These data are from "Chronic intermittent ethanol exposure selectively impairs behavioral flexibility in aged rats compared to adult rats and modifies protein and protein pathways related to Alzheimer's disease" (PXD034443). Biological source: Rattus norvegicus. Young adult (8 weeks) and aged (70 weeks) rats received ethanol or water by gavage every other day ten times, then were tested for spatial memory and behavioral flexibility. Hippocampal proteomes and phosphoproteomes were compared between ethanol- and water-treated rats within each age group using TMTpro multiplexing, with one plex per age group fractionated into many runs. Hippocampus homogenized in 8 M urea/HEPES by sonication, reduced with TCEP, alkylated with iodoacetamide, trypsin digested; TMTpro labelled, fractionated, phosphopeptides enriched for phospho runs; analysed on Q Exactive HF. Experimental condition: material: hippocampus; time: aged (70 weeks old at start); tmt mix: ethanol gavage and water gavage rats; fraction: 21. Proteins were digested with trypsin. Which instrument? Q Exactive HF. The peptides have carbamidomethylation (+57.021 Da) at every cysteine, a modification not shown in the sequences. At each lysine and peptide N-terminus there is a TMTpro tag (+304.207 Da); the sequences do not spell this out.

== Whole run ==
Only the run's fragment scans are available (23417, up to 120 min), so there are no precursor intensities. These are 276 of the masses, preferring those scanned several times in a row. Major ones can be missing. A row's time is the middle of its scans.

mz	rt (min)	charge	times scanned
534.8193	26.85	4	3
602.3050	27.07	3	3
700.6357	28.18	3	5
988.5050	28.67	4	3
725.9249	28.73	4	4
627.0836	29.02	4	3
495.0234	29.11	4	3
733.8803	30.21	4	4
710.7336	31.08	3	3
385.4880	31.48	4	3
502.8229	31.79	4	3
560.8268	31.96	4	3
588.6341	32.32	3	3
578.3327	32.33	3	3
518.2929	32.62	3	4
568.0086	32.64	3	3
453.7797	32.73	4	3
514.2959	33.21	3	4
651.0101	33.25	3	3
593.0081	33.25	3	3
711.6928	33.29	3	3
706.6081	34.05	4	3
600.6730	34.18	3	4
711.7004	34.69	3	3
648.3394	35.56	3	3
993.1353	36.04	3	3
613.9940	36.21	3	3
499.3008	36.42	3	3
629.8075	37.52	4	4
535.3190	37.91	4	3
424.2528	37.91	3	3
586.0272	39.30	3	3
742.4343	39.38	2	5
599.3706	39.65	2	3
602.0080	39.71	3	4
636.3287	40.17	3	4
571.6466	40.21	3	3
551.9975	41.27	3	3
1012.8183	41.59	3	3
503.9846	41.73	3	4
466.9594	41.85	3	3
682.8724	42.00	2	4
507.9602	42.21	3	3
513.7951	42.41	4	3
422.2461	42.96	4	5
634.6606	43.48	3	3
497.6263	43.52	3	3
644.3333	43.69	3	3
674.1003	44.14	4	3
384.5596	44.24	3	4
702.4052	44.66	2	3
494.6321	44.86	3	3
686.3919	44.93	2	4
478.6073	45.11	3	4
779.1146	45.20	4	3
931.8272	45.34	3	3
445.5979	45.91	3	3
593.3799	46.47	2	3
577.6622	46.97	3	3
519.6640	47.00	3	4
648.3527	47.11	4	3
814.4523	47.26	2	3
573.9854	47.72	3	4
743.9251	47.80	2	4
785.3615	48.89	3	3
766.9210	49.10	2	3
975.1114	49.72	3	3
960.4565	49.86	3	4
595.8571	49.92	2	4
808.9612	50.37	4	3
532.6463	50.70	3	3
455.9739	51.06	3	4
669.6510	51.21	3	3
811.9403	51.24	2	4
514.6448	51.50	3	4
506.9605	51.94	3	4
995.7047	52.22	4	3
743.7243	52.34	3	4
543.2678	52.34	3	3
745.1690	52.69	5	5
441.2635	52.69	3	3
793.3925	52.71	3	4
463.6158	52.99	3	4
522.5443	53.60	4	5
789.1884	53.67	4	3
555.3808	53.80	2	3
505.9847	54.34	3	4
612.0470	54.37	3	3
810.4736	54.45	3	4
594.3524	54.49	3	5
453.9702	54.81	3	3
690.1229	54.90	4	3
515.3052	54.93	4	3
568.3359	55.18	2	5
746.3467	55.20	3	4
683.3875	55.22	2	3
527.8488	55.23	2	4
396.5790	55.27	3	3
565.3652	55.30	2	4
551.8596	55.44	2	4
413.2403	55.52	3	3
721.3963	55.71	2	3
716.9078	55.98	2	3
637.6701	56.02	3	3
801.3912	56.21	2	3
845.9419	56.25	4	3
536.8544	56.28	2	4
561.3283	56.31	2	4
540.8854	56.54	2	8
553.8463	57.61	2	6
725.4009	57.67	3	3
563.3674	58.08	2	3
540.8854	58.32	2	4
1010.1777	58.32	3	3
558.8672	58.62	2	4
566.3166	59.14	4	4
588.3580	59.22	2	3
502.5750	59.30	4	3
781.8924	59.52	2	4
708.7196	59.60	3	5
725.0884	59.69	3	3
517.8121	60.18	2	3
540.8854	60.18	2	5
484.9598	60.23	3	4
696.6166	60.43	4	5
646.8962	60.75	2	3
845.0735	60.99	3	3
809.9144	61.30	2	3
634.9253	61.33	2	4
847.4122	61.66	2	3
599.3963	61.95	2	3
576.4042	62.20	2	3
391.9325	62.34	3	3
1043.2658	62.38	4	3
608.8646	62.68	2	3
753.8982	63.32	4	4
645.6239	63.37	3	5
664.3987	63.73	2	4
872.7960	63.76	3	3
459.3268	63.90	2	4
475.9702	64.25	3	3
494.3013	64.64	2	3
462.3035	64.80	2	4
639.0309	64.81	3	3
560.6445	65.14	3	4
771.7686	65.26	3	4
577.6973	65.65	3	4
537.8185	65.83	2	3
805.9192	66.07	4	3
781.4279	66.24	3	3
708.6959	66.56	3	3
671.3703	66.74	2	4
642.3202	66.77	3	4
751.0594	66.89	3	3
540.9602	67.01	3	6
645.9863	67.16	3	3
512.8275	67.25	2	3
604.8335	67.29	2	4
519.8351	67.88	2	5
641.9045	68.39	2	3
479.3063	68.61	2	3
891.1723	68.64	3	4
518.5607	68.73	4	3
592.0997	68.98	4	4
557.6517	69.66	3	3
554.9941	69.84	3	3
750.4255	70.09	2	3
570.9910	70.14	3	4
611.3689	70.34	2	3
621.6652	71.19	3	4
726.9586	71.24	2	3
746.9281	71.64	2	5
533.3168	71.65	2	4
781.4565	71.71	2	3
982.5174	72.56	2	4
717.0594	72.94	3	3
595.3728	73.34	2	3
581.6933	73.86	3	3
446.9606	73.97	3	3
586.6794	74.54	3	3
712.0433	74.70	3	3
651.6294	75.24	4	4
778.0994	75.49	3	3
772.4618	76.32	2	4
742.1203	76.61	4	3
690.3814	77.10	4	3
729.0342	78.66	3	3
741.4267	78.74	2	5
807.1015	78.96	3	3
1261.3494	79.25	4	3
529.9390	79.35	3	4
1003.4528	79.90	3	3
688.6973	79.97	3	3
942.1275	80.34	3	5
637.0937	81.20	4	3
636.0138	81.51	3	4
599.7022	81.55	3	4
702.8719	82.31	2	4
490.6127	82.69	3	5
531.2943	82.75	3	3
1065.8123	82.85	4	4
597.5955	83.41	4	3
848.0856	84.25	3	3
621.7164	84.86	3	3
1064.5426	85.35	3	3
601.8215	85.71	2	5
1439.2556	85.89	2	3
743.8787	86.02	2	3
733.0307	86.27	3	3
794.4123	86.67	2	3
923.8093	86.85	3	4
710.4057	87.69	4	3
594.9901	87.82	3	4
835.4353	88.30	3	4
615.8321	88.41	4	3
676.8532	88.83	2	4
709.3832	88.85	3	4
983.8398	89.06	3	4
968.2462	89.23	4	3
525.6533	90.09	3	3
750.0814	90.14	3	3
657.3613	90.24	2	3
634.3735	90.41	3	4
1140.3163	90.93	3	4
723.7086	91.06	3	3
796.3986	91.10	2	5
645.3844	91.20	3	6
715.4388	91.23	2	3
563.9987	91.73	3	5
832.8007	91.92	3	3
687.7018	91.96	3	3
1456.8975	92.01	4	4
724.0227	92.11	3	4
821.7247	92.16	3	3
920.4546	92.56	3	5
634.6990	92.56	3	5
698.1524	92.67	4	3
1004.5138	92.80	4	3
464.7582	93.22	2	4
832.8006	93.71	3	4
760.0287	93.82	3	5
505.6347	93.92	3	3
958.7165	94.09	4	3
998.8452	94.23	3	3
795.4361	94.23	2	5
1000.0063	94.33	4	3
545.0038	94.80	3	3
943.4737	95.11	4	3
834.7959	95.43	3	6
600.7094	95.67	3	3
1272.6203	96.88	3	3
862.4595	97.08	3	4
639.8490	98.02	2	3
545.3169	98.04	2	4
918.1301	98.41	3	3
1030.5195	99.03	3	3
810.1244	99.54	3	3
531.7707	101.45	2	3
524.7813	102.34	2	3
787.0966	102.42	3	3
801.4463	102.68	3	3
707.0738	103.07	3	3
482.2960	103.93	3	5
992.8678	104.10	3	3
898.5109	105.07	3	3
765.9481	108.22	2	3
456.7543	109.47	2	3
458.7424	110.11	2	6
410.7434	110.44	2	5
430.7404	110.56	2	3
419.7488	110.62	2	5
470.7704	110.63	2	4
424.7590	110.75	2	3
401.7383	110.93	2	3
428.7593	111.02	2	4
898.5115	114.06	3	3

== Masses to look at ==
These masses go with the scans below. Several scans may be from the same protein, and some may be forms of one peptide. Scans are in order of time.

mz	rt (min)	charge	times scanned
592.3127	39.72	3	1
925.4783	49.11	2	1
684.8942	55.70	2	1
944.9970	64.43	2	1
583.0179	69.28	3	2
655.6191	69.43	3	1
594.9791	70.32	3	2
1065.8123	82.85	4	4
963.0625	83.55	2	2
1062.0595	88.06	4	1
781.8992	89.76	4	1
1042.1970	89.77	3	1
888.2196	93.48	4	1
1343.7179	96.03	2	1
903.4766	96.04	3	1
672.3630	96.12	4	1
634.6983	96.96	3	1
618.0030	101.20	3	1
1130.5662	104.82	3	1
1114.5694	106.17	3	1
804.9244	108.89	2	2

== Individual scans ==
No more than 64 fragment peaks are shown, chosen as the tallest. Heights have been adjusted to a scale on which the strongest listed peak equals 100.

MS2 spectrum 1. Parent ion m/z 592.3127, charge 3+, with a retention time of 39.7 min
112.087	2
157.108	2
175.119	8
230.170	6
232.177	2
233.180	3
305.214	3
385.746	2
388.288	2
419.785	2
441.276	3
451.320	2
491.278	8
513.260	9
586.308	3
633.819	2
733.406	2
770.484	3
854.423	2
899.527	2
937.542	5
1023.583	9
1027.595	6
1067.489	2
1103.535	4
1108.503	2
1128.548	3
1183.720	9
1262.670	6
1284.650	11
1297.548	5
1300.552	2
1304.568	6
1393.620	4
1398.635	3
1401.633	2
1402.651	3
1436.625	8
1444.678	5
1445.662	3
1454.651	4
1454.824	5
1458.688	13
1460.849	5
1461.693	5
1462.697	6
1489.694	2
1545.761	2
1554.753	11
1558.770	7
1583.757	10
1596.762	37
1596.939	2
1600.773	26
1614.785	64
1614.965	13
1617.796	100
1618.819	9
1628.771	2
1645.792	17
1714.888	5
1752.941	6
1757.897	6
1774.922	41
Proposed sequence: not identified

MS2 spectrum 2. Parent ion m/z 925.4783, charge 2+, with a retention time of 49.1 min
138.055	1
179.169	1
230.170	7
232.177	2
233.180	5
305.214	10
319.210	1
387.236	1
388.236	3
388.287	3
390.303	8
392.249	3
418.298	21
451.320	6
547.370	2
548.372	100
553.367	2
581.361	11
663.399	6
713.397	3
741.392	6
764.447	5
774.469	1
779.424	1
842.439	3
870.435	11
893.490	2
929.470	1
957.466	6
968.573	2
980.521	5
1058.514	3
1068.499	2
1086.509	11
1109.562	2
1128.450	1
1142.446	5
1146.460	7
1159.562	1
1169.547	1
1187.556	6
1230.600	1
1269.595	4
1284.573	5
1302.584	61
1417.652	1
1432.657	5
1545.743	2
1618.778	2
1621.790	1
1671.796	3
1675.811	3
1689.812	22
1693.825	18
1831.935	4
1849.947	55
Proposed sequence: LYCESETDPK (prob. 99%)
From: Isoleucine--tRNA ligase, mitochondrial (Iars2, A0A0G2K261)
Marked peaks:
138.055	1	?
179.169	1	?
230.170	7	?
232.177	2	?
233.180	5	?
305.214	10	whole tag
319.210	1	?
387.236	1	?
388.236	3	?
388.287	3	?
390.303	8	a1
392.249	3	?
418.298	21	b1
451.320	6	y1
547.370	2	?
548.372	100	y2
553.367	2	a2
581.361	11	b2
663.399	6	y3
713.397	3	a3
741.392	6	b3
764.447	5	y4
774.469	1	?
779.424	1	?
842.439	3	a4
870.435	11	b4
893.490	2	y5
929.470	1	a5
957.466	6	b5
968.573	2	?
980.521	5	y6
1058.514	3	a6
1068.499	2	b6-H2O
1086.509	11	b6
1109.562	2	y7
1128.450	1	?
1142.446	5	?
1146.460	7	?
1159.562	1	a7
1169.547	1	b7-H2O
1187.556	6	b7
1230.600	1	?
1269.595	4	y8
1284.573	5	b8-H2O
1302.584	61	b8
1417.652	1	?
1432.657	5	y9
1545.743	2	?
1618.778	2	?
1621.790	1	?
1671.796	3	?
1675.811	3	?
1689.812	22	?
1693.825	18	?
1831.935	4	?
1849.947	55	parent

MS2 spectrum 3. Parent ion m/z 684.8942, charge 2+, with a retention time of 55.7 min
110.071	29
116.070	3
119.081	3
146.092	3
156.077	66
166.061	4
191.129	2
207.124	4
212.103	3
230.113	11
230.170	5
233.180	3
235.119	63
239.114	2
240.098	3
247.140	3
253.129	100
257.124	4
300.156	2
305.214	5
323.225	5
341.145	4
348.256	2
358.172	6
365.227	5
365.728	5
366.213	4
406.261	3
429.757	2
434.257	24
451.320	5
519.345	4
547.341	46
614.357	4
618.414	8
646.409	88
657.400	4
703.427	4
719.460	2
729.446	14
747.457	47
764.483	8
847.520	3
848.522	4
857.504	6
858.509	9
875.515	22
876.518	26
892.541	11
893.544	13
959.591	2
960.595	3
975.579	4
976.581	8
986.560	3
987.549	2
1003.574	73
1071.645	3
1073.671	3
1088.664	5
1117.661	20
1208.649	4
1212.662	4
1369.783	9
Proposed sequence: ELVTQQLPH (prob. 99%)
From: S100 calcium binding protein A13 (S100a13, A0ABK0L907)
Marked peaks:
110.071	29	imm(H)
116.070	3	?
119.081	3	?
146.092	3	?
156.077	66	y1
166.061	4	?
191.129	2	?
207.124	4	?
212.103	3	internal TQ-H2O
230.113	11	internal TQ
230.170	5	?
233.180	3	?
235.119	63	y2-H2O
239.114	2	?
240.098	3	?
247.140	3	?
253.129	100	y2
257.124	4	internal QQ
300.156	2	?
305.214	5	whole tag
323.225	5	?
341.145	4	?
348.256	2	?
358.172	6	internal TQQ
365.227	5	?
365.728	5	?
366.213	4	y3
406.261	3	a1
429.757	2	?
434.257	24	b1
451.320	5	?
519.345	4	a2
547.341	46	b2
614.357	4	?
618.414	8	a3
646.409	88	b3
657.400	4	?
703.427	4	?
719.460	2	a4
729.446	14	b4-H2O
747.457	47	b4
764.483	8	?
847.520	3	a5
848.522	4	?
857.504	6	b5-H2O
858.509	9	?
875.515	22	b5
876.518	26	?
892.541	11	?
893.544	13	?
959.591	2	?
960.595	3	?
975.579	4	a6
976.581	8	?
986.560	3	?
987.549	2	?
1003.574	73	b6
1071.645	3	?
1073.671	3	?
1088.664	5	?
1117.661	20	?
1208.649	4	?
1212.662	4	?
1369.783	9	?

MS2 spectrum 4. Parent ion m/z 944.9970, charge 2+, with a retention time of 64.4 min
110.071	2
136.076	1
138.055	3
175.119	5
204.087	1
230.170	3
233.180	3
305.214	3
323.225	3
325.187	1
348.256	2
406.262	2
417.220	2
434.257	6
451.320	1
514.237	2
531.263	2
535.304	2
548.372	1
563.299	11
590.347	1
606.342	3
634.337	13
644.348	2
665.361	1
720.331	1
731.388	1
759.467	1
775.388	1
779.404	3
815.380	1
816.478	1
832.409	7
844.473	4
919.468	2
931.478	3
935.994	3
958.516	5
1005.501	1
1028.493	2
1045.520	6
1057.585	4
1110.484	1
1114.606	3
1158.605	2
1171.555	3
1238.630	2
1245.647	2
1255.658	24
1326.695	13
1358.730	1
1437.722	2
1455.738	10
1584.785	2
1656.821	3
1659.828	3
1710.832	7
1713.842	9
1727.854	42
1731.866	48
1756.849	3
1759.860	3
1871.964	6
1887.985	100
Proposed sequence: EEAPINVGMLNGGQR (prob. 99%)
From: DDHD domain containing 2 (Ddhd2, D3ZJ91)
Marked peaks:
110.071	2	?
136.076	1	?
138.055	3	?
175.119	5	y1
204.087	1	?
230.170	3	?
233.180	3	?
305.214	3	whole tag
323.225	3	?
325.187	1	internal PIN
348.256	2	?
406.262	2	a1
417.220	2	y4
434.257	6	b1
451.320	1	?
514.237	2	y5-NH3
531.263	2	y5
535.304	2	a2
548.372	1	?
563.299	11	b2
590.347	1	?
606.342	3	a3
634.337	13	b3
644.348	2	y6
665.361	1	?
720.331	1	?
731.388	1	b4
759.467	1	?
775.388	1	y7
779.404	3	?
815.380	1	y8-NH3
816.478	1	a5
832.409	7	y8
844.473	4	b5
919.468	2	?
931.478	3	y9
935.994	3	parent-H2O 2+
958.516	5	b6
1005.501	1	?
1028.493	2	y10-NH3
1045.520	6	y10
1057.585	4	b7
1110.484	1	?
1114.606	3	b8
1158.605	2	y11
1171.555	3	?
1238.630	2	y12-NH3
1245.647	2	b9
1255.658	24	y12
1326.695	13	y13
1358.730	1	b10
1437.722	2	y14-H2O
1455.738	10	y14
1584.785	2	?
1656.821	3	?
1659.828	3	?
1710.832	7	?
1713.842	9	?
1727.854	42	?
1731.866	48	?
1756.849	3	?
1759.860	3	?
1871.964	6	?
1887.985	100	?

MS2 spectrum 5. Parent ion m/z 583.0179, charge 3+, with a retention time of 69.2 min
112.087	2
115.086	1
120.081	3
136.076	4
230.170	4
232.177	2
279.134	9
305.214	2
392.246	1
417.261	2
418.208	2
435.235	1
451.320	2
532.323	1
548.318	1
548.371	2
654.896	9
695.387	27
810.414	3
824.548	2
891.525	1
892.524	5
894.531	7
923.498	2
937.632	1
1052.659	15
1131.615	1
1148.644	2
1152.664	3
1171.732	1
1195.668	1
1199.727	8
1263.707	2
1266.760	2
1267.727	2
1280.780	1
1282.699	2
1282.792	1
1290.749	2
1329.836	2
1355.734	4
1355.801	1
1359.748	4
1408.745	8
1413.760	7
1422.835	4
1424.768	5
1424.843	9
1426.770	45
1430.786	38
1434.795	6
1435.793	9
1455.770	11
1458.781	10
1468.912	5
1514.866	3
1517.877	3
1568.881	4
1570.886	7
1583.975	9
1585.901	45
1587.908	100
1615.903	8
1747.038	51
Proposed sequence: SKLDFLRPY (prob. 99%)
From: Proteasome subunit beta type-7 (Psmb7, Q9JHW0)
Marked peaks:
112.087	2	imm(R-NH3)
115.086	1	?
120.081	3	imm(F)
136.076	4	imm(Y)
230.170	4	?
232.177	2	?
279.134	9	y2
305.214	2	whole tag
392.246	1	b1
417.261	2	?
418.208	2	y3-NH3
435.235	1	y3
451.320	2	?
532.323	1	?
548.318	1	y4
548.371	2	?
654.896	9	?
695.387	27	y5
810.414	3	y6
824.548	2	b2
891.525	1	?
892.524	5	?
894.531	7	?
923.498	2	y7
937.632	1	b3
1052.659	15	b4
1131.615	1	?
1148.644	2	?
1152.664	3	?
1171.732	1	a5
1195.668	1	?
1199.727	8	b5
1263.707	2	?
1266.760	2	?
1267.727	2	?
1280.780	1	?
1282.699	2	?
1282.792	1	?
1290.749	2	?
1329.836	2	?
1355.734	4	?
1355.801	1	y8
1359.748	4	?
1408.745	8	?
1413.760	7	?
1422.835	4	?
1424.768	5	?
1424.843	9	?
1426.770	45	?
1430.786	38	?
1434.795	6	?
1435.793	9	?
1455.770	11	?
1458.781	10	?
1468.912	5	b7
1514.866	3	?
1517.877	3	?
1568.881	4	?
1570.886	7	?
1583.975	9	?
1585.901	45	?
1587.908	100	?
1615.903	8	?
1747.038	51	parent

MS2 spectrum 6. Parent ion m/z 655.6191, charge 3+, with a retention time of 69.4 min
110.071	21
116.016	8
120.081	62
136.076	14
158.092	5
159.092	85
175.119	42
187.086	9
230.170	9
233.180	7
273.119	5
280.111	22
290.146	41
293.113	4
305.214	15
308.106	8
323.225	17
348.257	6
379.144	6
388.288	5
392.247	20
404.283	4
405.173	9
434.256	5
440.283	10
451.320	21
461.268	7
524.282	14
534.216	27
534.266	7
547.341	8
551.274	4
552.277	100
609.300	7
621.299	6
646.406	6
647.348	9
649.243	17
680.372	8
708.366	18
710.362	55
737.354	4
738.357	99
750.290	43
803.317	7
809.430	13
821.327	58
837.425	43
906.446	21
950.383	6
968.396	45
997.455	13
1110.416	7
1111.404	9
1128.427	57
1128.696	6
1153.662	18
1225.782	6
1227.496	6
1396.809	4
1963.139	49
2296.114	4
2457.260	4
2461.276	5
Proposed sequence: SCWVCFATDEDDR (prob. 99%)
From: E3 ubiquitin-protein ligase MARCHF5 (Marchf5, B0BNF6)
Marked peaks:
110.071	21	?
116.016	8	?
120.081	62	imm(F)
136.076	14	?
158.092	5	y1-NH3
159.092	85	imm(W)
175.119	42	y1
187.086	9	?
230.170	9	?
233.180	7	?
273.119	5	y2-NH3
280.111	22	internal CF-CO
290.146	41	y2
293.113	4	?
305.214	15	whole tag
308.106	8	internal CF
323.225	17	?
348.257	6	?
379.144	6	internal CFA
388.288	5	?
392.247	20	b1
404.283	4	?
405.173	9	y3
434.256	5	?
440.283	10	?
451.320	21	?
461.268	7	?
524.282	14	a2
534.216	27	y4
534.266	7	b2-H2O
547.341	8	?
551.274	4	?
552.277	100	b2
609.300	7	?
621.299	6	?
646.406	6	?
647.348	9	?
649.243	17	y5
680.372	8	?
708.366	18	?
710.362	55	a3
737.354	4	?
738.357	99	b3
750.290	43	y6
803.317	7	y7-H2O
809.430	13	a4
821.327	58	y7
837.425	43	b4
906.446	21	?
950.383	6	y8-H2O
968.396	45	y8
997.455	13	b5
1110.416	7	y9-H2O
1111.404	9	y9-NH3
1128.427	57	y9
1128.696	6	?
1153.662	18	?
1225.782	6	?
1227.496	6	y10
1396.809	4	?
1963.139	49	?
2296.114	4	?
2457.260	4	?
2461.276	5	?

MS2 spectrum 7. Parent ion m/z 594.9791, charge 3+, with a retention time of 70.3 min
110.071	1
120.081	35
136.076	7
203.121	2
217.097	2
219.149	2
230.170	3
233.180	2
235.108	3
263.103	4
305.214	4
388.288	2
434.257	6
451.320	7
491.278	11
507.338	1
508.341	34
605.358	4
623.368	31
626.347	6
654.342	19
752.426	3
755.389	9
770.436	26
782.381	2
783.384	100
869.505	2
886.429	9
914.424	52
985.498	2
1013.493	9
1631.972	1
Proposed sequence: EGYEMVFDGK (prob. 99%)
From: Glutamate decarboxylase 2 (Gad2, Q05683)
Marked peaks:
110.071	1	?
120.081	35	imm(F)
136.076	7	imm(Y)
203.121	2	?
217.097	2	?
219.149	2	?
230.170	3	?
233.180	2	?
235.108	3	internal FD-CO
263.103	4	internal FD
305.214	4	whole tag
388.288	2	?
434.257	6	b1
451.320	7	y1
491.278	11	b2
507.338	1	?
508.341	34	y2
605.358	4	y3-H2O
623.368	31	y3
626.347	6	a3
654.342	19	b3
752.426	3	y4-H2O
755.389	9	a4
770.436	26	y4
782.381	2	?
783.384	100	b4
869.505	2	y5
886.429	9	a5
914.424	52	b5
985.498	2	a6
1013.493	9	b6
1631.972	1	?

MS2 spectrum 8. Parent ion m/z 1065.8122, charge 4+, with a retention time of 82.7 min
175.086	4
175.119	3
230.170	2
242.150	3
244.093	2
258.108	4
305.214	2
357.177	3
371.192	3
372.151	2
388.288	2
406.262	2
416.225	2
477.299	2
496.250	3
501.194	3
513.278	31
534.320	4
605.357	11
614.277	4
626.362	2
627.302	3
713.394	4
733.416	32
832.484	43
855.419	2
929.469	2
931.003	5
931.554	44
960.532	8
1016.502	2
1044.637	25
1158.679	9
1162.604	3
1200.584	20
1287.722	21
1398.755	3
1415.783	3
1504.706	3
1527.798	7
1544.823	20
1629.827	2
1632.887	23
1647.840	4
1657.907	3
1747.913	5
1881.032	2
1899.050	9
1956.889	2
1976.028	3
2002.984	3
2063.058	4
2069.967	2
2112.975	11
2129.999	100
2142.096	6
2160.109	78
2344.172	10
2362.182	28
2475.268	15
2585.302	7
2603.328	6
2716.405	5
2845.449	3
Proposed sequence: TAGAQVVLNEQELQLW[Oxidation]PSDLDKPSSSESLPPGSR (prob. 90%)
From: 2',3'-cyclic-nucleotide 3'-phosphodiesterase (Cnp, P13233)
Marked peaks:
175.086	4	?
175.119	3	y1
230.170	2	?
242.150	3	internal LQ
244.093	2	internal NE
258.108	4	internal EQ
305.214	2	whole tag
357.177	3	internal LNE
371.192	3	internal QEL
372.151	2	internal NEQ
388.288	2	?
406.262	2	b1
416.225	2	y4
477.299	2	b2
496.250	3	y5-NH3
501.194	3	internal NEQE
513.278	31	y5
534.320	4	b3
605.357	11	b4
614.277	4	?
626.362	2	y6
627.302	3	?
713.394	4	y7
733.416	32	b5
832.484	43	b6
855.419	2	?
929.469	2	y9
931.003	5	y15 2+
931.554	44	b7
960.532	8	internal PSDLDK
1016.502	2	y10
1044.637	25	b8
1158.679	9	b9
1162.604	3	?
1200.584	20	y12
1287.722	21	b10
1398.755	3	b11-NH3
1415.783	3	b11
1504.706	3	?
1527.798	7	b12-NH3
1544.823	20	b12
1629.827	2	?
1632.887	23	y13
1647.840	4	?
1657.907	3	b13
1747.913	5	y14
1881.032	2	b15-H2O
1899.050	9	b15
1956.889	2	?
1976.028	3	y16
2002.984	3	?
2063.058	4	y17
2069.967	2	?
2112.975	11	?
2129.999	100	?
2142.096	6	y18-H2O
2160.109	78	y18
2344.172	10	y19-H2O
2362.182	28	y19
2475.268	15	y20
2585.302	7	y21-H2O
2603.328	6	y21
2716.405	5	y22
2845.449	3	y23

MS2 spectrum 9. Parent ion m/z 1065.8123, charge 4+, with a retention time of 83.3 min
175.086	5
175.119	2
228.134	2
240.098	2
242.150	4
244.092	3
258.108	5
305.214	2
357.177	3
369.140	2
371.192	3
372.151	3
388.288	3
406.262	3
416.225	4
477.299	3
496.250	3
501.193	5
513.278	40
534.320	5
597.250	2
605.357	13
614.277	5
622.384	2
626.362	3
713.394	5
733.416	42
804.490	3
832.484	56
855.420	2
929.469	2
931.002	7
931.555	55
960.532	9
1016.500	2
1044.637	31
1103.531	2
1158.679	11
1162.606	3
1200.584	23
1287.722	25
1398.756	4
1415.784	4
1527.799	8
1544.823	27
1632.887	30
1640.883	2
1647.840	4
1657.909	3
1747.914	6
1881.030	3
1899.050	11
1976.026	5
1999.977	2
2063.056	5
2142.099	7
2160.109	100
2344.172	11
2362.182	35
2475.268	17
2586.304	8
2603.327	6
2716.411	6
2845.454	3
The same precursor as scan 8. Recurring here: scan 8's y16, y17, y18, y19, y20, y21, y22 and y23.
Proposed sequence: TAGAQVVLNEQELQLW[Oxidation]PSDLDKPSSSESLPPGSR (prob. 90%)
From: 2',3'-cyclic-nucleotide 3'-phosphodiesterase (Cnp, P13233)
Marked peaks:
175.086	5	?
175.119	2	y1
228.134	2	internal QV
240.098	2	internal EQ-H2O
242.150	4	internal LQ
244.092	3	internal NE
258.108	5	internal EQ
305.214	2	whole tag
357.177	3	internal LNE
369.140	2	?
371.192	3	internal QEL
372.151	3	internal NEQ
388.288	3	?
406.262	3	b1
416.225	4	y4
477.299	3	b2
496.250	3	y5-NH3
501.193	5	internal NEQE
513.278	40	y5
534.320	5	b3
597.250	2	?
605.357	13	b4
614.277	5	?
622.384	2	?
626.362	3	y6
713.394	5	y7
733.416	42	b5
804.490	3	a6
832.484	56	b6
855.420	2	?
929.469	2	y9
931.002	7	y15 2+
931.555	55	b7
960.532	9	internal PSDLDK
1016.500	2	y10
1044.637	31	b8
1103.531	2	y11
1158.679	11	b9
1162.606	3	?
1200.584	23	y12
1287.722	25	b10
1398.756	4	b11-NH3
1415.784	4	b11
1527.799	8	b12-NH3
1544.823	27	b12
1632.887	30	y13
1640.883	2	b13-NH3
1647.840	4	?
1657.909	3	b13
1747.914	6	y14
1881.030	3	b15-H2O
1899.050	11	b15
1976.026	5	y16
1999.977	2	?
2063.056	5	y17
2142.099	7	y18-H2O
2160.109	100	y18
2344.172	11	y19-H2O
2362.182	35	y19
2475.268	17	y20
2586.304	8	y21-NH3
2603.327	6	y21
2716.411	6	y22
2845.454	3	y23

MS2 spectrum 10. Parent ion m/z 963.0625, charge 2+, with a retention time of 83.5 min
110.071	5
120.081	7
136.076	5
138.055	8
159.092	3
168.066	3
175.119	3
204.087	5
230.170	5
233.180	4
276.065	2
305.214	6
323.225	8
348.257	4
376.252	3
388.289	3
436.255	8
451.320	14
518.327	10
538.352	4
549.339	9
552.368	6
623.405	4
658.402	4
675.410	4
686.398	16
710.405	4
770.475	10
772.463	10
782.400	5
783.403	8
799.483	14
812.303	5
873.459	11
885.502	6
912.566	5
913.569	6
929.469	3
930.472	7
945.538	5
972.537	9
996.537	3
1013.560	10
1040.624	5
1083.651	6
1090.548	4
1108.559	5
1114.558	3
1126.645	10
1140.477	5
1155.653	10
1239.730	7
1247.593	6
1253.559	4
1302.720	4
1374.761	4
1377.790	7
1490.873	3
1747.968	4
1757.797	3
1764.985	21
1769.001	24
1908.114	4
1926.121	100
Proposed sequence: MLHLIQDFATK (prob. 99%)
From: Isoleucine--tRNA ligase, mitochondrial (Iars2, A0A0G2K261)
Marked peaks:
110.071	5	imm(H)
120.081	7	imm(F)
136.076	5	?
138.055	8	?
159.092	3	?
168.066	3	?
175.119	3	?
204.087	5	?
230.170	5	?
233.180	4	?
276.065	2	?
305.214	6	whole tag
323.225	8	?
348.257	4	?
376.252	3	?
388.289	3	?
436.255	8	b1
451.320	14	y1
518.327	10	?
538.352	4	?
549.339	9	b2
552.368	6	y2
623.405	4	y3
658.402	4	a3
675.410	4	?
686.398	16	b3
710.405	4	?
770.475	10	y4
772.463	10	?
782.400	5	?
783.403	8	?
799.483	14	b4
812.303	5	?
873.459	11	?
885.502	6	y5
912.566	5	b5
913.569	6	?
929.469	3	?
930.472	7	?
945.538	5	?
972.537	9	?
996.537	3	y6-NH3
1013.560	10	y6
1040.624	5	b6
1083.651	6	?
1090.548	4	?
1108.559	5	?
1114.558	3	?
1126.645	10	y7
1140.477	5	?
1155.653	10	b7
1239.730	7	y8
1247.593	6	?
1253.559	4	?
1302.720	4	b8
1374.761	4	?
1377.790	7	?
1490.873	3	?
1747.968	4	?
1757.797	3	?
1764.985	21	?
1769.001	24	?
1908.114	4	?
1926.121	100	?

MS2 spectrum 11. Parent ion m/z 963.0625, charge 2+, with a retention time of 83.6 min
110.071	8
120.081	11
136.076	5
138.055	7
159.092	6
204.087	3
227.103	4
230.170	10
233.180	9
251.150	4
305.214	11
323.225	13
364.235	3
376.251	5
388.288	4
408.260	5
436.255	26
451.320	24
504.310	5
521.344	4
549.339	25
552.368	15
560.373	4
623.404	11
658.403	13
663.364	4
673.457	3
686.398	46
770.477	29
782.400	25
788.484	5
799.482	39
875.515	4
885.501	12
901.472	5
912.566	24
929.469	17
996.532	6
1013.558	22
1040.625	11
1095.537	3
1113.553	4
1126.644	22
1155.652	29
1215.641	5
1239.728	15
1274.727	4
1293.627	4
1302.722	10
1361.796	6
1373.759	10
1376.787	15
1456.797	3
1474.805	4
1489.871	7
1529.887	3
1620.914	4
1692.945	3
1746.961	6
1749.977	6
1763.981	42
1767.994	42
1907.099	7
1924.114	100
Same precursor as scan 10 and at about the same time. Shared peaks include scan 10's y1, y2, y3, y4, y5, y6, y7 and y8.
Proposed sequence: MLHLIQDFATK (prob. 99%)
From: Isoleucine--tRNA ligase, mitochondrial (Iars2, A0A0G2K261)
Marked peaks:
110.071	8	imm(H)
120.081	11	imm(F)
136.076	5	?
138.055	7	?
159.092	6	?
204.087	3	?
227.103	4	?
230.170	10	?
233.180	9	?
251.150	4	internal LH
305.214	11	whole tag
323.225	13	?
364.235	3	internal LHL
376.251	5	?
388.288	4	?
408.260	5	a1
436.255	26	b1
451.320	24	y1
504.310	5	?
521.344	4	a2
549.339	25	b2
552.368	15	y2
560.373	4	?
623.404	11	y3
658.403	13	a3
663.364	4	?
673.457	3	?
686.398	46	b3
770.477	29	y4
782.400	25	?
788.484	5	?
799.482	39	b4
875.515	4	?
885.501	12	y5
901.472	5	?
912.566	24	b5
929.469	17	?
996.532	6	y6-NH3
1013.558	22	y6
1040.625	11	b6
1095.537	3	?
1113.553	4	?
1126.644	22	y7
1155.652	29	b7
1215.641	5	?
1239.728	15	y8
1274.727	4	a8
1293.627	4	?
1302.722	10	b8
1361.796	6	?
1373.759	10	b9
1376.787	15	y9
1456.797	3	b10-H2O
1474.805	4	b10
1489.871	7	y10
1529.887	3	?
1620.914	4	?
1692.945	3	?
1746.961	6	?
1749.977	6	?
1763.981	42	?
1767.994	42	?
1907.099	7	?
1924.114	100	?

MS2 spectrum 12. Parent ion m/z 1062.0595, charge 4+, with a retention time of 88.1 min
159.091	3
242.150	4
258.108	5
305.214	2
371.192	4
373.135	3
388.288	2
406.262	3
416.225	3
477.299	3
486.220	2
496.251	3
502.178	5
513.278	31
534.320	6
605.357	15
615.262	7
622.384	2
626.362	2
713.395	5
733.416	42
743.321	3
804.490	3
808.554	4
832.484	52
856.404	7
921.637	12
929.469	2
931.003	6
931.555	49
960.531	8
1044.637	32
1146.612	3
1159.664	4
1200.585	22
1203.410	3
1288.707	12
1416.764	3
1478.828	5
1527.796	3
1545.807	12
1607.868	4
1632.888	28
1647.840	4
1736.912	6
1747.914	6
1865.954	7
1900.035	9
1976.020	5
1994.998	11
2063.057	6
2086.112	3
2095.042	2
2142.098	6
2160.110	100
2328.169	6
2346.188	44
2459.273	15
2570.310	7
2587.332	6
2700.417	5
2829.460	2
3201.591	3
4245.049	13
Compared with scan 8, the neutral mass is about 15.01 Da lighter. Shared peaks include that scan's y9, y12, y13, y14, y15 2+, y16, y17 and y18.
Proposed sequence: TAGAQVVLN[Deamidated]EQELQLWPSDLDKPSSSESLPPGSR (prob. 99%)
From: 2',3'-cyclic-nucleotide 3'-phosphodiesterase (Cnp, P13233)
Marked peaks:
159.091	3	imm(W)
242.150	4	internal LQ
258.108	5	internal EQ
305.214	2	whole tag
371.192	4	internal QEL
373.135	3	internal N[Deamidated]EQ
388.288	2	?
406.262	3	b1
416.225	3	y4
477.299	3	b2
486.220	2	internal LN[Deamidated]EQ
496.251	3	y5-NH3
502.178	5	internal N[Deamidated]EQE
513.278	31	y5
534.320	6	b3
605.357	15	b4
615.262	7	?
622.384	2	?
626.362	2	y6
713.395	5	y7
733.416	42	b5
743.321	3	?
804.490	3	a6
808.554	4	?
832.484	52	b6
856.404	7	?
921.637	12	?
929.469	2	y9
931.003	6	y15 2+
931.555	49	b7
960.531	8	internal PSDLDK
1044.637	32	b8
1146.612	3	?
1159.664	4	b9
1200.585	22	y12
1203.410	3	?
1288.707	12	b10
1416.764	3	b11
1478.828	5	?
1527.796	3	b12-H2O
1545.807	12	b12
1607.868	4	?
1632.888	28	y13
1647.840	4	?
1736.912	6	?
1747.914	6	y14
1865.954	7	?
1900.035	9	b15
1976.020	5	y16
1994.998	11	?
2063.057	6	y17
2086.112	3	b16
2095.042	2	?
2142.098	6	y18-H2O
2160.110	100	y18
2328.169	6	y19-H2O
2346.188	44	y19
2459.273	15	y20
2570.310	7	y21-NH3
2587.332	6	y21
2700.417	5	y22
2829.460	2	y23
3201.591	3	y26
4245.049	13	?

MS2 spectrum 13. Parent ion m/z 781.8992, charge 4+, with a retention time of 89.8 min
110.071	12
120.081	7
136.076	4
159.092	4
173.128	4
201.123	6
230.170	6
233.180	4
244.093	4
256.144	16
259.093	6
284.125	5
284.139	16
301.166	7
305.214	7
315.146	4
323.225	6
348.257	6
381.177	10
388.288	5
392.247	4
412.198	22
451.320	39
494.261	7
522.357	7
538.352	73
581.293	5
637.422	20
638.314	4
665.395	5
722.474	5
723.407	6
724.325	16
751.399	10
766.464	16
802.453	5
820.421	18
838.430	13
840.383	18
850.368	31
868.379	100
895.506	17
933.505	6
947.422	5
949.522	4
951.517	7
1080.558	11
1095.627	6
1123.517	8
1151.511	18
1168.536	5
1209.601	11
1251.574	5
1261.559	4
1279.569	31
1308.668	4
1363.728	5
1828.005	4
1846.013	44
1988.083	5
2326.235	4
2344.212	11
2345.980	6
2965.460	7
Proposed sequence: SCGDGSPWQPPADLSGLSIEEVSK (prob. 99%)
From: GRB2 associated regulator of MAPK1 subtype 1 (Garem1, A0A8I6AHF4)
Marked peaks:
110.071	12	?
120.081	7	?
136.076	4	?
159.092	4	imm(W)
173.128	4	internal LS-CO
201.123	6	internal LS
230.170	6	?
233.180	4	?
244.093	4	?
256.144	16	internal PW-CO
259.093	6	internal EE
284.125	5	internal PAD
284.139	16	internal PW
301.166	7	?
305.214	7	whole tag
315.146	4	internal WQ
323.225	6	?
348.257	6	?
381.177	10	internal PPAD
388.288	5	?
392.247	4	b1
412.198	22	internal PWQ
451.320	39	y1
494.261	7	internal PPADL
522.357	7	?
538.352	73	y2
581.293	5	internal PPADLS
637.422	20	y3
638.314	4	?
665.395	5	?
722.474	5	?
723.407	6	?
724.325	16	b4
751.399	10	?
766.464	16	y4
802.453	5	?
820.421	18	?
838.430	13	?
840.383	18	a6
850.368	31	b6-H2O
868.379	100	b6
895.506	17	y5
933.505	6	?
947.422	5	b7-H2O
949.522	4	?
951.517	7	?
1080.558	11	?
1095.627	6	y7
1123.517	8	a8
1151.511	18	b8
1168.536	5	?
1209.601	11	?
1251.574	5	a9
1261.559	4	b9-H2O
1279.569	31	b9
1308.668	4	?
1363.728	5	?
1828.005	4	y15-H2O
1846.013	44	y15
1988.083	5	?
2326.235	4	y19-H2O
2344.212	11	?
2345.980	6	?
2965.460	7	?

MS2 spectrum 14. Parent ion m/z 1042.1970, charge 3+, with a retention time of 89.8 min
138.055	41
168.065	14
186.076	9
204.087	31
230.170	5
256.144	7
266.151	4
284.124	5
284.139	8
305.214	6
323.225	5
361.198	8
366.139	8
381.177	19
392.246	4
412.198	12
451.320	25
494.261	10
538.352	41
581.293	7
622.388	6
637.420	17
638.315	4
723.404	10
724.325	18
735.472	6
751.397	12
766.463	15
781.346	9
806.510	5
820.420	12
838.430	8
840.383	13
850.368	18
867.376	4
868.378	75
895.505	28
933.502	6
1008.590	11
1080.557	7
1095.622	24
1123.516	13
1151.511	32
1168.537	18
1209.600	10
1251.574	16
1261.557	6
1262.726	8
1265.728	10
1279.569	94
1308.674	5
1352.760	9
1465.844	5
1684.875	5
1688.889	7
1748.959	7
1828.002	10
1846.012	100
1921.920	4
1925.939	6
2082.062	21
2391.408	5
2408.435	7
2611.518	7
Same neutral mass as scan 13, at another charge and at about the same time. Recurring here: that scan's b9, y1, y2, y3, y4, y5, y7 and y15.
Proposed sequence: SCGDGSPWQPPADLSGLSIEEVSK (prob. 99%)
From: GRB2 associated regulator of MAPK1 subtype 1 (Garem1, A0A8I6AHF4)
Marked peaks:
138.055	41	?
168.065	14	?
186.076	9	?
204.087	31	?
230.170	5	?
256.144	7	internal PW-CO
266.151	4	internal PPA
284.124	5	internal PAD
284.139	8	internal PW
305.214	6	whole tag
323.225	5	?
361.198	8	?
366.139	8	?
381.177	19	internal PPAD
392.246	4	b1
412.198	12	internal PWQ
451.320	25	y1
494.261	10	internal PPADL
538.352	41	y2
581.293	7	internal PPADLS
622.388	6	?
637.420	17	y3
638.315	4	?
723.404	10	?
724.325	18	b4
735.472	6	?
751.397	12	?
766.463	15	y4
781.346	9	b5
806.510	5	?
820.420	12	?
838.430	8	?
840.383	13	a6
850.368	18	b6-H2O
867.376	4	?
868.378	75	b6
895.505	28	y5
933.502	6	?
1008.590	11	y6
1080.557	7	?
1095.622	24	y7
1123.516	13	a8
1151.511	32	b8
1168.537	18	?
1209.600	10	?
1251.574	16	a9
1261.557	6	b9-H2O
1262.726	8	?
1265.728	10	y9
1279.569	94	b9
1308.674	5	?
1352.760	9	y10
1465.844	5	y11
1684.875	5	?
1688.889	7	?
1748.959	7	y14
1828.002	10	y15-H2O
1846.012	100	y15
1921.920	4	?
1925.939	6	?
2082.062	21	?
2391.408	5	?
2408.435	7	?
2611.518	7	?

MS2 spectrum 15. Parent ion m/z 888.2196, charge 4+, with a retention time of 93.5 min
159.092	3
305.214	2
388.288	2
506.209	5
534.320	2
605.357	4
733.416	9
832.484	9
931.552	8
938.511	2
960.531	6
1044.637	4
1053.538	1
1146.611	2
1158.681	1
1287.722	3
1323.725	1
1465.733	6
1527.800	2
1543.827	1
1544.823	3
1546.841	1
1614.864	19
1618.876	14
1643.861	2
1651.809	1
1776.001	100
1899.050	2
Compared with scan 12, the neutral mass is about 695.36 Da lighter. Shared peaks include scan 12's b3, b4, b5, b6, b7 and b8.
Proposed sequence: TAGAQVVLNEQELQLWPSDLDKPSSSE (prob. 99%)
From: 2',3'-cyclic-nucleotide 3'-phosphodiesterase (Cnp, P13233)
Marked peaks:
159.092	3	imm(W)
305.214	2	whole tag
388.288	2	?
506.209	5	y5
534.320	2	b3
605.357	4	b4
733.416	9	b5
832.484	9	b6
931.552	8	b7
938.511	2	y6
960.531	6	internal PSDLDK
1044.637	4	b8
1053.538	1	y7
1146.611	2	?
1158.681	1	b9
1287.722	3	b10
1323.725	1	?
1465.733	6	y11
1527.800	2	b12-NH3
1543.827	1	?
1544.823	3	b12
1546.841	1	?
1614.864	19	b24 2+
1618.876	14	?
1643.861	2	?
1651.809	1	y12
1776.001	100	?
1899.050	2	b15

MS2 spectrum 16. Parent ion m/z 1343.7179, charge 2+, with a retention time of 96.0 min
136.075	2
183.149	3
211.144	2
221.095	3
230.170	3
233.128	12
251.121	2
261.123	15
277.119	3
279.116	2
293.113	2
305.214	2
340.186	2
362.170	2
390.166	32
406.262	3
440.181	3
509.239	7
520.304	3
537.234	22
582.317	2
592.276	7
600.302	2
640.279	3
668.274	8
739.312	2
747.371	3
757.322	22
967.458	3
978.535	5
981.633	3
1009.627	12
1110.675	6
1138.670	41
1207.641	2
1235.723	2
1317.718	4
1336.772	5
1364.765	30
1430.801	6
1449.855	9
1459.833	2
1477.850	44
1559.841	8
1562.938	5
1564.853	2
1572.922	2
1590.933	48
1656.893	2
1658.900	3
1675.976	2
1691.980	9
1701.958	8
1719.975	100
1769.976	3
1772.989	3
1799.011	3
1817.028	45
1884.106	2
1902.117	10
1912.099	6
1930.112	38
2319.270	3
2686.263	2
Proposed sequence: TNGKEPELLEPIPYEFMA (prob. 99%)
From: Large ribosomal subunit protein eL21 (LOC134480579, D3ZPN7)
Marked peaks:
136.075	2	imm(Y)
183.149	3	internal PI-CO
211.144	2	internal PI
221.095	3	y2
230.170	3	?
233.128	12	internal PY-CO
251.121	2	internal FM-CO
261.123	15	internal PY
277.119	3	internal EF
279.116	2	internal FM
293.113	2	internal YE
305.214	2	whole tag
340.186	2	internal PEL
362.170	2	?
390.166	32	internal PYE
406.262	3	b1
440.181	3	internal YEF
509.239	7	?
520.304	3	b2
537.234	22	internal PYEF
582.317	2	internal PELLE
592.276	7	?
600.302	2	internal PIPYE
640.279	3	?
668.274	8	internal PYEFM
739.312	2	y6-H2O
747.371	3	internal PIPYEF
757.322	22	y6
967.458	3	y8
978.535	5	?
981.633	3	a4
1009.627	12	b4
1110.675	6	a5
1138.670	41	b5
1207.641	2	?
1235.723	2	b6
1317.718	4	?
1336.772	5	a7
1364.765	30	b7
1430.801	6	?
1449.855	9	a8
1459.833	2	b8-H2O
1477.850	44	b8
1559.841	8	?
1562.938	5	a9
1564.853	2	?
1572.922	2	b9-H2O
1590.933	48	b9
1656.893	2	?
1658.900	3	?
1675.976	2	?
1691.980	9	a10
1701.958	8	b10-H2O
1719.975	100	b10
1769.976	3	?
1772.989	3	?
1799.011	3	b11-H2O
1817.028	45	b11
1884.106	2	?
1902.117	10	a12
1912.099	6	b12-H2O
1930.112	38	b12
2319.270	3	b15
2686.263	2	?

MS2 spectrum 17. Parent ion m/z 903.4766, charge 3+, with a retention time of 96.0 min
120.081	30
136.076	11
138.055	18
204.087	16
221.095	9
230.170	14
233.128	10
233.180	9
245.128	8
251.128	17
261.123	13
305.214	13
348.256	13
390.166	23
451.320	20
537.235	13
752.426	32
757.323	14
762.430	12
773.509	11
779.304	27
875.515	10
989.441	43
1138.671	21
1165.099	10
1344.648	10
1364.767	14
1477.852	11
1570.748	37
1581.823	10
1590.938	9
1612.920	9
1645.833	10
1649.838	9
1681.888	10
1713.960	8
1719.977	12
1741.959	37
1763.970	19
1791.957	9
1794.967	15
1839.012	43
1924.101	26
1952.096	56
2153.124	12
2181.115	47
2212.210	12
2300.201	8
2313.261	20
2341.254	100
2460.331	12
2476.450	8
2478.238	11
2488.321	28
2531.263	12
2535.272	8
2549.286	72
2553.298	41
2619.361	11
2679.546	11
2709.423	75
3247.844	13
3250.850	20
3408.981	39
Relative to scan 16, this peptide measures about 21.99 Da heavier. The peaks in common include that scan's b5, b7, b8, b9, y2 and y6. Shifted by that mass: scan 16's b10 to 1741.96, b11 to 1839.01, b12 to 1952.10, b15 to 2341.25.
Proposed sequence: TNGKEPELLEPIPYEFMA plus a sodium ion in place of a proton (+21.982 Da), site not determined (prob. 90%)
From: Large ribosomal subunit protein eL21 (LOC134480579, D3ZPN7)
Marked peaks:
120.081	30	imm(F)
136.076	11	imm(Y)
138.055	18	?
204.087	16	?
221.095	9	y2
230.170	14	?
233.128	10	?
233.180	9	?
245.128	8	?
251.128	17	?
261.123	13	?
305.214	13	whole tag
348.256	13	?
390.166	23	internal PYE
451.320	20	?
537.235	13	internal PYEF
752.426	32	?
757.323	14	y6
762.430	12	?
773.509	11	?
779.304	27	?
875.515	10	?
989.441	43	?
1138.671	21	b5
1165.099	10	?
1344.648	10	y11
1364.767	14	b7
1477.852	11	b8
1570.748	37	y13
1581.823	10	?
1590.938	9	b9
1612.920	9	?
1645.833	10	?
1649.838	9	?
1681.888	10	?
1713.960	8	a10
1719.977	12	?
1741.959	37	b10
1763.970	19	?
1791.957	9	?
1794.967	15	?
1839.012	43	b11
1924.101	26	a12
1952.096	56	b12
2153.124	12	?
2181.115	47	?
2212.210	12	b14
2300.201	8	?
2313.261	20	a15
2341.254	100	b15
2460.331	12	a16
2476.450	8	?
2478.238	11	?
2488.321	28	b16
2531.263	12	?
2535.272	8	?
2549.286	72	?
2553.298	41	?
2619.361	11	b17
2679.546	11	?
2709.423	75	?
3247.844	13	?
3250.850	20	?
3408.981	39	?

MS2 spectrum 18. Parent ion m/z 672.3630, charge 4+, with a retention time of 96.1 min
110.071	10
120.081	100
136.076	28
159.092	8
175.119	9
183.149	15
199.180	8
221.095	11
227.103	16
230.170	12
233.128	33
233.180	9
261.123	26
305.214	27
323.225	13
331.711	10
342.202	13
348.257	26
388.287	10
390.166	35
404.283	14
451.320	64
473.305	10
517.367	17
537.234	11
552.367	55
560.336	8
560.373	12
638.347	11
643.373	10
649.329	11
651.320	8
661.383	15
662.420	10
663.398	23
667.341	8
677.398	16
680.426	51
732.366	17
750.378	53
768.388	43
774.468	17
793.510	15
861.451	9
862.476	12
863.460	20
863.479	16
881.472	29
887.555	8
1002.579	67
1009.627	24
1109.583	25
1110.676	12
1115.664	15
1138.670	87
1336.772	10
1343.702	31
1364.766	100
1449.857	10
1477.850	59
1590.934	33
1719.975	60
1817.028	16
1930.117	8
The same neutral mass as scan 16, at another charge and at about the same time. The peaks in common include that scan's b5, b7, b8, b9, b10, b11, b12 and y2.
Proposed sequence: TNGKEPELLEPIPYEFMA (prob. 99%)
From: Large ribosomal subunit protein eL21 (LOC134480579, D3ZPN7)
Marked peaks:
110.071	10	?
120.081	100	imm(F)
136.076	28	imm(Y)
159.092	8	?
175.119	9	?
183.149	15	?
199.180	8	?
221.095	11	y2
227.103	16	?
230.170	12	?
233.128	33	?
233.180	9	?
261.123	26	?
305.214	27	whole tag
323.225	13	?
331.711	10	?
342.202	13	?
348.257	26	?
388.287	10	?
390.166	35	internal PYE
404.283	14	?
451.320	64	?
473.305	10	?
517.367	17	?
537.234	11	internal PYEF
552.367	55	?
560.336	8	?
560.373	12	?
638.347	11	?
643.373	10	?
649.329	11	?
651.320	8	?
661.383	15	?
662.420	10	?
663.398	23	?
667.341	8	?
677.398	16	?
680.426	51	?
732.366	17	?
750.378	53	?
768.388	43	?
774.468	17	?
793.510	15	?
861.451	9	?
862.476	12	?
863.460	20	?
863.479	16	?
881.472	29	?
887.555	8	?
1002.579	67	?
1009.627	24	b4
1109.583	25	?
1110.676	12	a5
1115.664	15	?
1138.670	87	b5
1336.772	10	a7
1343.702	31	?
1364.766	100	b7
1449.857	10	a8
1477.850	59	b8
1590.934	33	b9
1719.975	60	b10
1817.028	16	b11
1930.117	8	b12

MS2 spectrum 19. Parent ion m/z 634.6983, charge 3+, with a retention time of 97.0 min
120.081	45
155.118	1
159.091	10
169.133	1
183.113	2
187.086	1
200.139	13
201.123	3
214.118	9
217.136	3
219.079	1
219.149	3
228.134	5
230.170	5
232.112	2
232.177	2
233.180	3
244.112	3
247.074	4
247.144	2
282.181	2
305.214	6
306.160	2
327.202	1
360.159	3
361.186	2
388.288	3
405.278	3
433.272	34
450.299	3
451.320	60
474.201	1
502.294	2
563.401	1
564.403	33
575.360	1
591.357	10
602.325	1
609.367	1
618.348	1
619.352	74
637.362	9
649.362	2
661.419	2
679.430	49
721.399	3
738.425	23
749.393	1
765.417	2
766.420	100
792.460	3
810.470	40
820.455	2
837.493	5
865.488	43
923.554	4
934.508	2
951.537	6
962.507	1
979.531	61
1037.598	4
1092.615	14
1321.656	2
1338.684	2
Proposed sequence: QWFVNIMDIK (prob. 99%)
From: Isoleucine--tRNA ligase, mitochondrial (Iars2, A0A0G2K261)
Marked peaks:
120.081	45	imm(F)
155.118	1	?
159.091	10	imm(W)
169.133	1	?
183.113	2	?
187.086	1	?
200.139	13	internal NI-CO
201.123	3	?
214.118	9	internal VN
217.136	3	?
219.079	1	internal MD-CO
219.149	3	internal FV-CO
228.134	5	internal NI
230.170	5	?
232.112	2	?
232.177	2	?
233.180	3	?
244.112	3	?
247.074	4	internal MD
247.144	2	internal FV
282.181	2	?
305.214	6	whole tag
306.160	2	?
327.202	1	internal VNI
360.159	3	internal IMD
361.186	2	internal FVN
388.288	3	?
405.278	3	a1
433.272	34	b1
450.299	3	?
451.320	60	y1
474.201	1	internal NIMD
502.294	2	?
563.401	1	?
564.403	33	y2
575.360	1	?
591.357	10	a2
602.325	1	b2-NH3
609.367	1	?
618.348	1	?
619.352	74	b2
637.362	9	?
649.362	2	?
661.419	2	y3-H2O
679.430	49	y3
721.399	3	?
738.425	23	a3
749.393	1	b3-NH3
765.417	2	?
766.420	100	b3
792.460	3	y4-H2O
810.470	40	y4
820.455	2	?
837.493	5	a4
865.488	43	b4
923.554	4	y5
934.508	2	?
951.537	6	parent 2+
962.507	1	b5-NH3
979.531	61	b5
1037.598	4	y6
1092.615	14	b6
1321.656	2	b8-NH3
1338.684	2	b8

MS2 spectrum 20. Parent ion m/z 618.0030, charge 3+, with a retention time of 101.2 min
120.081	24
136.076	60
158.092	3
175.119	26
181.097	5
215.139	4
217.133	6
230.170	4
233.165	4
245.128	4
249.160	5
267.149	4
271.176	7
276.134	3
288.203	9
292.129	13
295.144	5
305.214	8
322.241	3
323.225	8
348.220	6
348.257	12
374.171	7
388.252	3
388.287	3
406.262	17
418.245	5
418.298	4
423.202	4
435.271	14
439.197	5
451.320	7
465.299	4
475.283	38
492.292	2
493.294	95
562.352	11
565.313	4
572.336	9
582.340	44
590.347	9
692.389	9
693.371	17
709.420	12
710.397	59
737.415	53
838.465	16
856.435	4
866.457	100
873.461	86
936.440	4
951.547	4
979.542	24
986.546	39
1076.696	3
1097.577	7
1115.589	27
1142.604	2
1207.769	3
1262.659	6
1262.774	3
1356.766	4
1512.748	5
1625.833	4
Proposed sequence: TSPFELYQFFIR (prob. 99%)
From: Tyrosine--tRNA ligase, mitochondrial (Yars2, Q5I0L3)
Marked peaks:
120.081	24	imm(F)
136.076	60	imm(Y)
158.092	3	y1-NH3
175.119	26	y1
181.097	5	?
215.139	4	?
217.133	6	internal PF-CO
230.170	4	?
233.165	4	?
245.128	4	internal PF
249.160	5	?
267.149	4	internal FF-CO
271.176	7	y2-NH3
276.134	3	internal QF
288.203	9	y2
292.129	13	internal YQ
295.144	5	internal FF
305.214	8	whole tag
322.241	3	?
323.225	8	?
348.220	6	?
348.257	12	?
374.171	7	internal PFE
388.252	3	?
388.287	3	?
406.262	17	b1
418.245	5	y3-NH3
418.298	4	?
423.202	4	internal QFF
435.271	14	y3
439.197	5	internal YQF
451.320	7	?
465.299	4	a2
475.283	38	b2-H2O
492.292	2	?
493.294	95	b2
562.352	11	a3
565.313	4	y4-NH3
572.336	9	b3-H2O
582.340	44	y4
590.347	9	b3
692.389	9	?
693.371	17	y5-NH3
709.420	12	a4
710.397	59	y5
737.415	53	b4
838.465	16	a5
856.435	4	y6-NH3
866.457	100	b5
873.461	86	y6
936.440	4	?
951.547	4	a6
979.542	24	b6
986.546	39	y7
1076.696	3	?
1097.577	7	y8-H2O
1115.589	27	y8
1142.604	2	b7
1207.769	3	?
1262.659	6	y9
1262.774	3	?
1356.766	4	?
1512.748	5	?
1625.833	4	?

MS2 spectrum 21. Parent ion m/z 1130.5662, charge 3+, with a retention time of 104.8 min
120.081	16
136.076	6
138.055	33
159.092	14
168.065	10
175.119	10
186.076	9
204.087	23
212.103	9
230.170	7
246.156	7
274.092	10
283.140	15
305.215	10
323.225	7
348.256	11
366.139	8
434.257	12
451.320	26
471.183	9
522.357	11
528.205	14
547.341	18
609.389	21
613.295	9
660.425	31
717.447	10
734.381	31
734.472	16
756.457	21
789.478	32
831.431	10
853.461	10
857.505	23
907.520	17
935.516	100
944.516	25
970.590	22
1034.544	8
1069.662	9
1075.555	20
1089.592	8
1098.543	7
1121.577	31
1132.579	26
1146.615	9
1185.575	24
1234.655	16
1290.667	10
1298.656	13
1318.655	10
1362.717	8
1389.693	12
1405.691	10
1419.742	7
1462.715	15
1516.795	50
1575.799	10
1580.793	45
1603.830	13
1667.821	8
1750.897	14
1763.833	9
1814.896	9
Proposed sequence: EIIGW[Dioxidation]PGGSGDGIFSPGGAISNMYAM[Oxidation]LIAR (prob. 85%); alternatively another sequence or form (prob. 15%)
From: Glutamate decarboxylase 2 (Gad2, Q05683)
Marked peaks:
120.081	16	imm(F)
136.076	6	imm(Y)
138.055	33	?
159.092	14	imm(W)
168.065	10	?
175.119	10	y1
186.076	9	?
204.087	23	?
212.103	9	internal PGG
230.170	7	?
246.156	7	y2
274.092	10	?
283.140	15	internal PGGA
305.215	10	whole tag
323.225	7	?
348.256	11	?
366.139	8	?
434.257	12	b1
451.320	26	?
471.183	9	internal PGGSGD
522.357	11	?
528.205	14	?
547.341	18	b2
609.389	21	?
613.295	9	?
660.425	31	b3
717.447	10	b4
734.381	31	?
734.472	16	?
756.457	21	?
789.478	32	?
831.431	10	?
853.461	10	y7
857.505	23	?
907.520	17	a5
935.516	100	b5
944.516	25	?
970.590	22	?
1034.544	8	y9-CH4SO
1069.662	9	?
1075.555	20	?
1089.592	8	b7
1098.543	7	y9
1121.577	31	y10-CH4SO
1132.579	26	?
1146.615	9	b8
1185.575	24	y10
1234.655	16	y11-CH4SO
1290.667	10	b10
1298.656	13	y11
1318.655	10	?
1362.717	8	y13-CH4SO
1389.693	12	?
1405.691	10	b11
1419.742	7	y14-CH4SO
1462.715	15	b12
1516.795	50	y15-CH4SO
1575.799	10	b13
1580.793	45	y15
1603.830	13	y16-CH4SO
1667.821	8	y16
1750.897	14	y17-CH4SO
1763.833	9	?
1814.896	9	y17

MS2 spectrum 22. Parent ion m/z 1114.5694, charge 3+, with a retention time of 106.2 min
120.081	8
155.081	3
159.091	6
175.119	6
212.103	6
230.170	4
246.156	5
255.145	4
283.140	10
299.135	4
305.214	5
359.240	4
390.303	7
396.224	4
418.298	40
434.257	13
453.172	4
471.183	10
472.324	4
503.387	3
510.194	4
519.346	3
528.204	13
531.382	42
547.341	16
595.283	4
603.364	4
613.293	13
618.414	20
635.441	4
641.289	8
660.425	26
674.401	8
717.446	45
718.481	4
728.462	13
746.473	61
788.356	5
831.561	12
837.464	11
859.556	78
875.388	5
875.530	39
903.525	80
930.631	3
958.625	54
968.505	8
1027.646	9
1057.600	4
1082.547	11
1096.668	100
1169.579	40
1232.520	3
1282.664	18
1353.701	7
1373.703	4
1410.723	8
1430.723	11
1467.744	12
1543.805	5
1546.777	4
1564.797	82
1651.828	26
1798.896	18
Compared with scan 21, the neutral mass is about 47.99 Da lighter. The peaks in common include that scan's b1, b2, b3, b4, y1 and y2.
Proposed sequence: EIIGWPGGSGDGIFSPGGAISNMYAMLIAR (prob. 99%)
From: Glutamate decarboxylase 2 (Gad2, Q05683)
Marked peaks:
120.081	8	imm(F)
155.081	3	internal PG
159.091	6	imm(W)
175.119	6	y1
212.103	6	internal PGG
230.170	4	?
246.156	5	y2
255.145	4	?
283.140	10	internal PGGA
299.135	4	internal PGGS
305.214	5	whole tag
359.240	4	y3
390.303	7	?
396.224	4	internal PGGAI
418.298	40	?
434.257	13	b1
453.172	4	?
471.183	10	internal PGGSGD
472.324	4	y4
503.387	3	?
510.194	4	?
519.346	3	a2
528.204	13	?
531.382	42	?
547.341	16	b2
595.283	4	?
603.364	4	y5
613.293	13	?
618.414	20	?
635.441	4	?
641.289	8	?
660.425	26	b3
674.401	8	y6
717.446	45	b4
718.481	4	?
728.462	13	?
746.473	61	?
788.356	5	?
831.561	12	?
837.464	11	y7
859.556	78	?
875.388	5	?
875.530	39	a5
903.525	80	b5
930.631	3	?
958.625	54	?
968.505	8	y8
1027.646	9	?
1057.600	4	b7
1082.547	11	y9
1096.668	100	?
1169.579	40	y10
1232.520	3	?
1282.664	18	y11
1353.701	7	y12
1373.703	4	b11
1410.723	8	y13
1430.723	11	b12
1467.744	12	y14
1543.805	5	b13
1546.777	4	y15-H2O
1564.797	82	y15
1651.828	26	y16
1798.896	18	y17

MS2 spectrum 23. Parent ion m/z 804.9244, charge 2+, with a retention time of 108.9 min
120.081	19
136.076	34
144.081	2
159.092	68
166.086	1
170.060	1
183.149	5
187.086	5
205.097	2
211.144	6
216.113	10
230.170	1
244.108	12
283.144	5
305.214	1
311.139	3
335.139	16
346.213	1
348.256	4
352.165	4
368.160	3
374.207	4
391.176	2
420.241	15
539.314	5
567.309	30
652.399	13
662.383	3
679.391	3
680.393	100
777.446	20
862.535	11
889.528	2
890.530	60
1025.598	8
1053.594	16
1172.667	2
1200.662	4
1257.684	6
Proposed sequence: DFLPLYFGWF (prob. 99%)
From: 2',3'-cyclic-nucleotide 3'-phosphodiesterase (Cnp, P13233)
Marked peaks:
120.081	19	imm(F)
136.076	34	imm(Y)
144.081	2	?
159.092	68	imm(W)
166.086	1	y1
170.060	1	?
183.149	5	internal LP-CO
187.086	5	?
205.097	2	internal FG
211.144	6	internal LP
216.113	10	internal GW-CO
230.170	1	?
244.108	12	internal GW
283.144	5	internal YF-CO
305.214	1	whole tag
311.139	3	internal YF
335.139	16	?
346.213	1	?
348.256	4	?
352.165	4	y2
368.160	3	internal YFG
374.207	4	internal PLY
391.176	2	y3-H2O
420.241	15	b1
539.314	5	a2
567.309	30	b2
652.399	13	a3
662.383	3	b3-H2O
679.391	3	?
680.393	100	b3
777.446	20	b4
862.535	11	a5
889.528	2	?
890.530	60	b5
1025.598	8	a6
1053.594	16	b6
1172.667	2	a7
1200.662	4	b7
1257.684	6	b8

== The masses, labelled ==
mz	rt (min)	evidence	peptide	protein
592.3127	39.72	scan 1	unknown	-
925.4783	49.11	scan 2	LYCESETDPK	Iars2
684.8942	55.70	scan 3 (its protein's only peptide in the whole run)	ELVTQQLPH	S100a13 (rests on one peptide)
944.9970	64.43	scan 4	EEAPINVGMLNGGQR	Ddhd2
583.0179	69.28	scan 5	SKLDFLRPY	Psmb7
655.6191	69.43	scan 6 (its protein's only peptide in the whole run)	SCWVCFATDEDDR	Marchf5 (rests on one peptide)
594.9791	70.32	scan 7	EGYEMVFDGK	Gad2
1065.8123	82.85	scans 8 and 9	TAGAQVVLNEQELQLW[Oxidation]PSDLDKPSSSESLPPGSR	Cnp
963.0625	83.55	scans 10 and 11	MLHLIQDFATK	Iars2
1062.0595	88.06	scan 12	TAGAQVVLN[Deamidated]EQELQLWPSDLDKPSSSESLPPGSR	Cnp
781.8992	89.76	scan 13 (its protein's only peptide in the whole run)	SCGDGSPWQPPADLSGLSIEEVSK	Garem1 (rests on one peptide)
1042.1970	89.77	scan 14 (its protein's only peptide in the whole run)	SCGDGSPWQPPADLSGLSIEEVSK	Garem1 (rests on one peptide)
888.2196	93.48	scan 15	TAGAQVVLNEQELQLWPSDLDKPSSSE	Cnp
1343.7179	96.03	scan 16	TNGKEPELLEPIPYEFMA	Large ribosomal subunit protein eL21 (D3ZPN7)
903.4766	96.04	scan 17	TNGKEPELLEPIPYEFMA with a sodium ion in place of a proton (+21.982 Da); the site is not settled	Large ribosomal subunit protein eL21 (D3ZPN7)
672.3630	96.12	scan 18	TNGKEPELLEPIPYEFMA	Large ribosomal subunit protein eL21 (D3ZPN7)
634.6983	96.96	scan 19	QWFVNIMDIK	Iars2
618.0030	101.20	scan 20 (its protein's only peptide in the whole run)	TSPFELYQFFIR	Yars2 (rests on one peptide)
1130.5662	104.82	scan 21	EIIGW[Dioxidation]PGGSGDGIFSPGGAISNMYAM[Oxidation]LIAR	Gad2
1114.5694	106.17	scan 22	EIIGWPGGSGDGIFSPGGAISNMYAMLIAR	Gad2
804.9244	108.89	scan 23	DFLPLYFGWF	Cnp

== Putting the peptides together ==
- Scans 2, 10, 11 and 19: 3 peptides of Isoleucine--tRNA ligase, mitochondrial (Iars2, A0A0G2K261). These scans cover residues 480-489, 759-769 and 806-815 of its 986 residues.
- Scans 7, 21 and 22: 2 peptides of Glutamate decarboxylase 2 (Gad2, Q05683). These scans cover residues 226-255 and 489-498 of its 585 residues.
- Scans 8, 9, 12, 15 and 23: 3 peptides of 2',3'-cyclic-nucleotide 3'-phosphodiesterase (Cnp, P13233). These scans cover residues 183-192 and 294-327 of its 420 residues.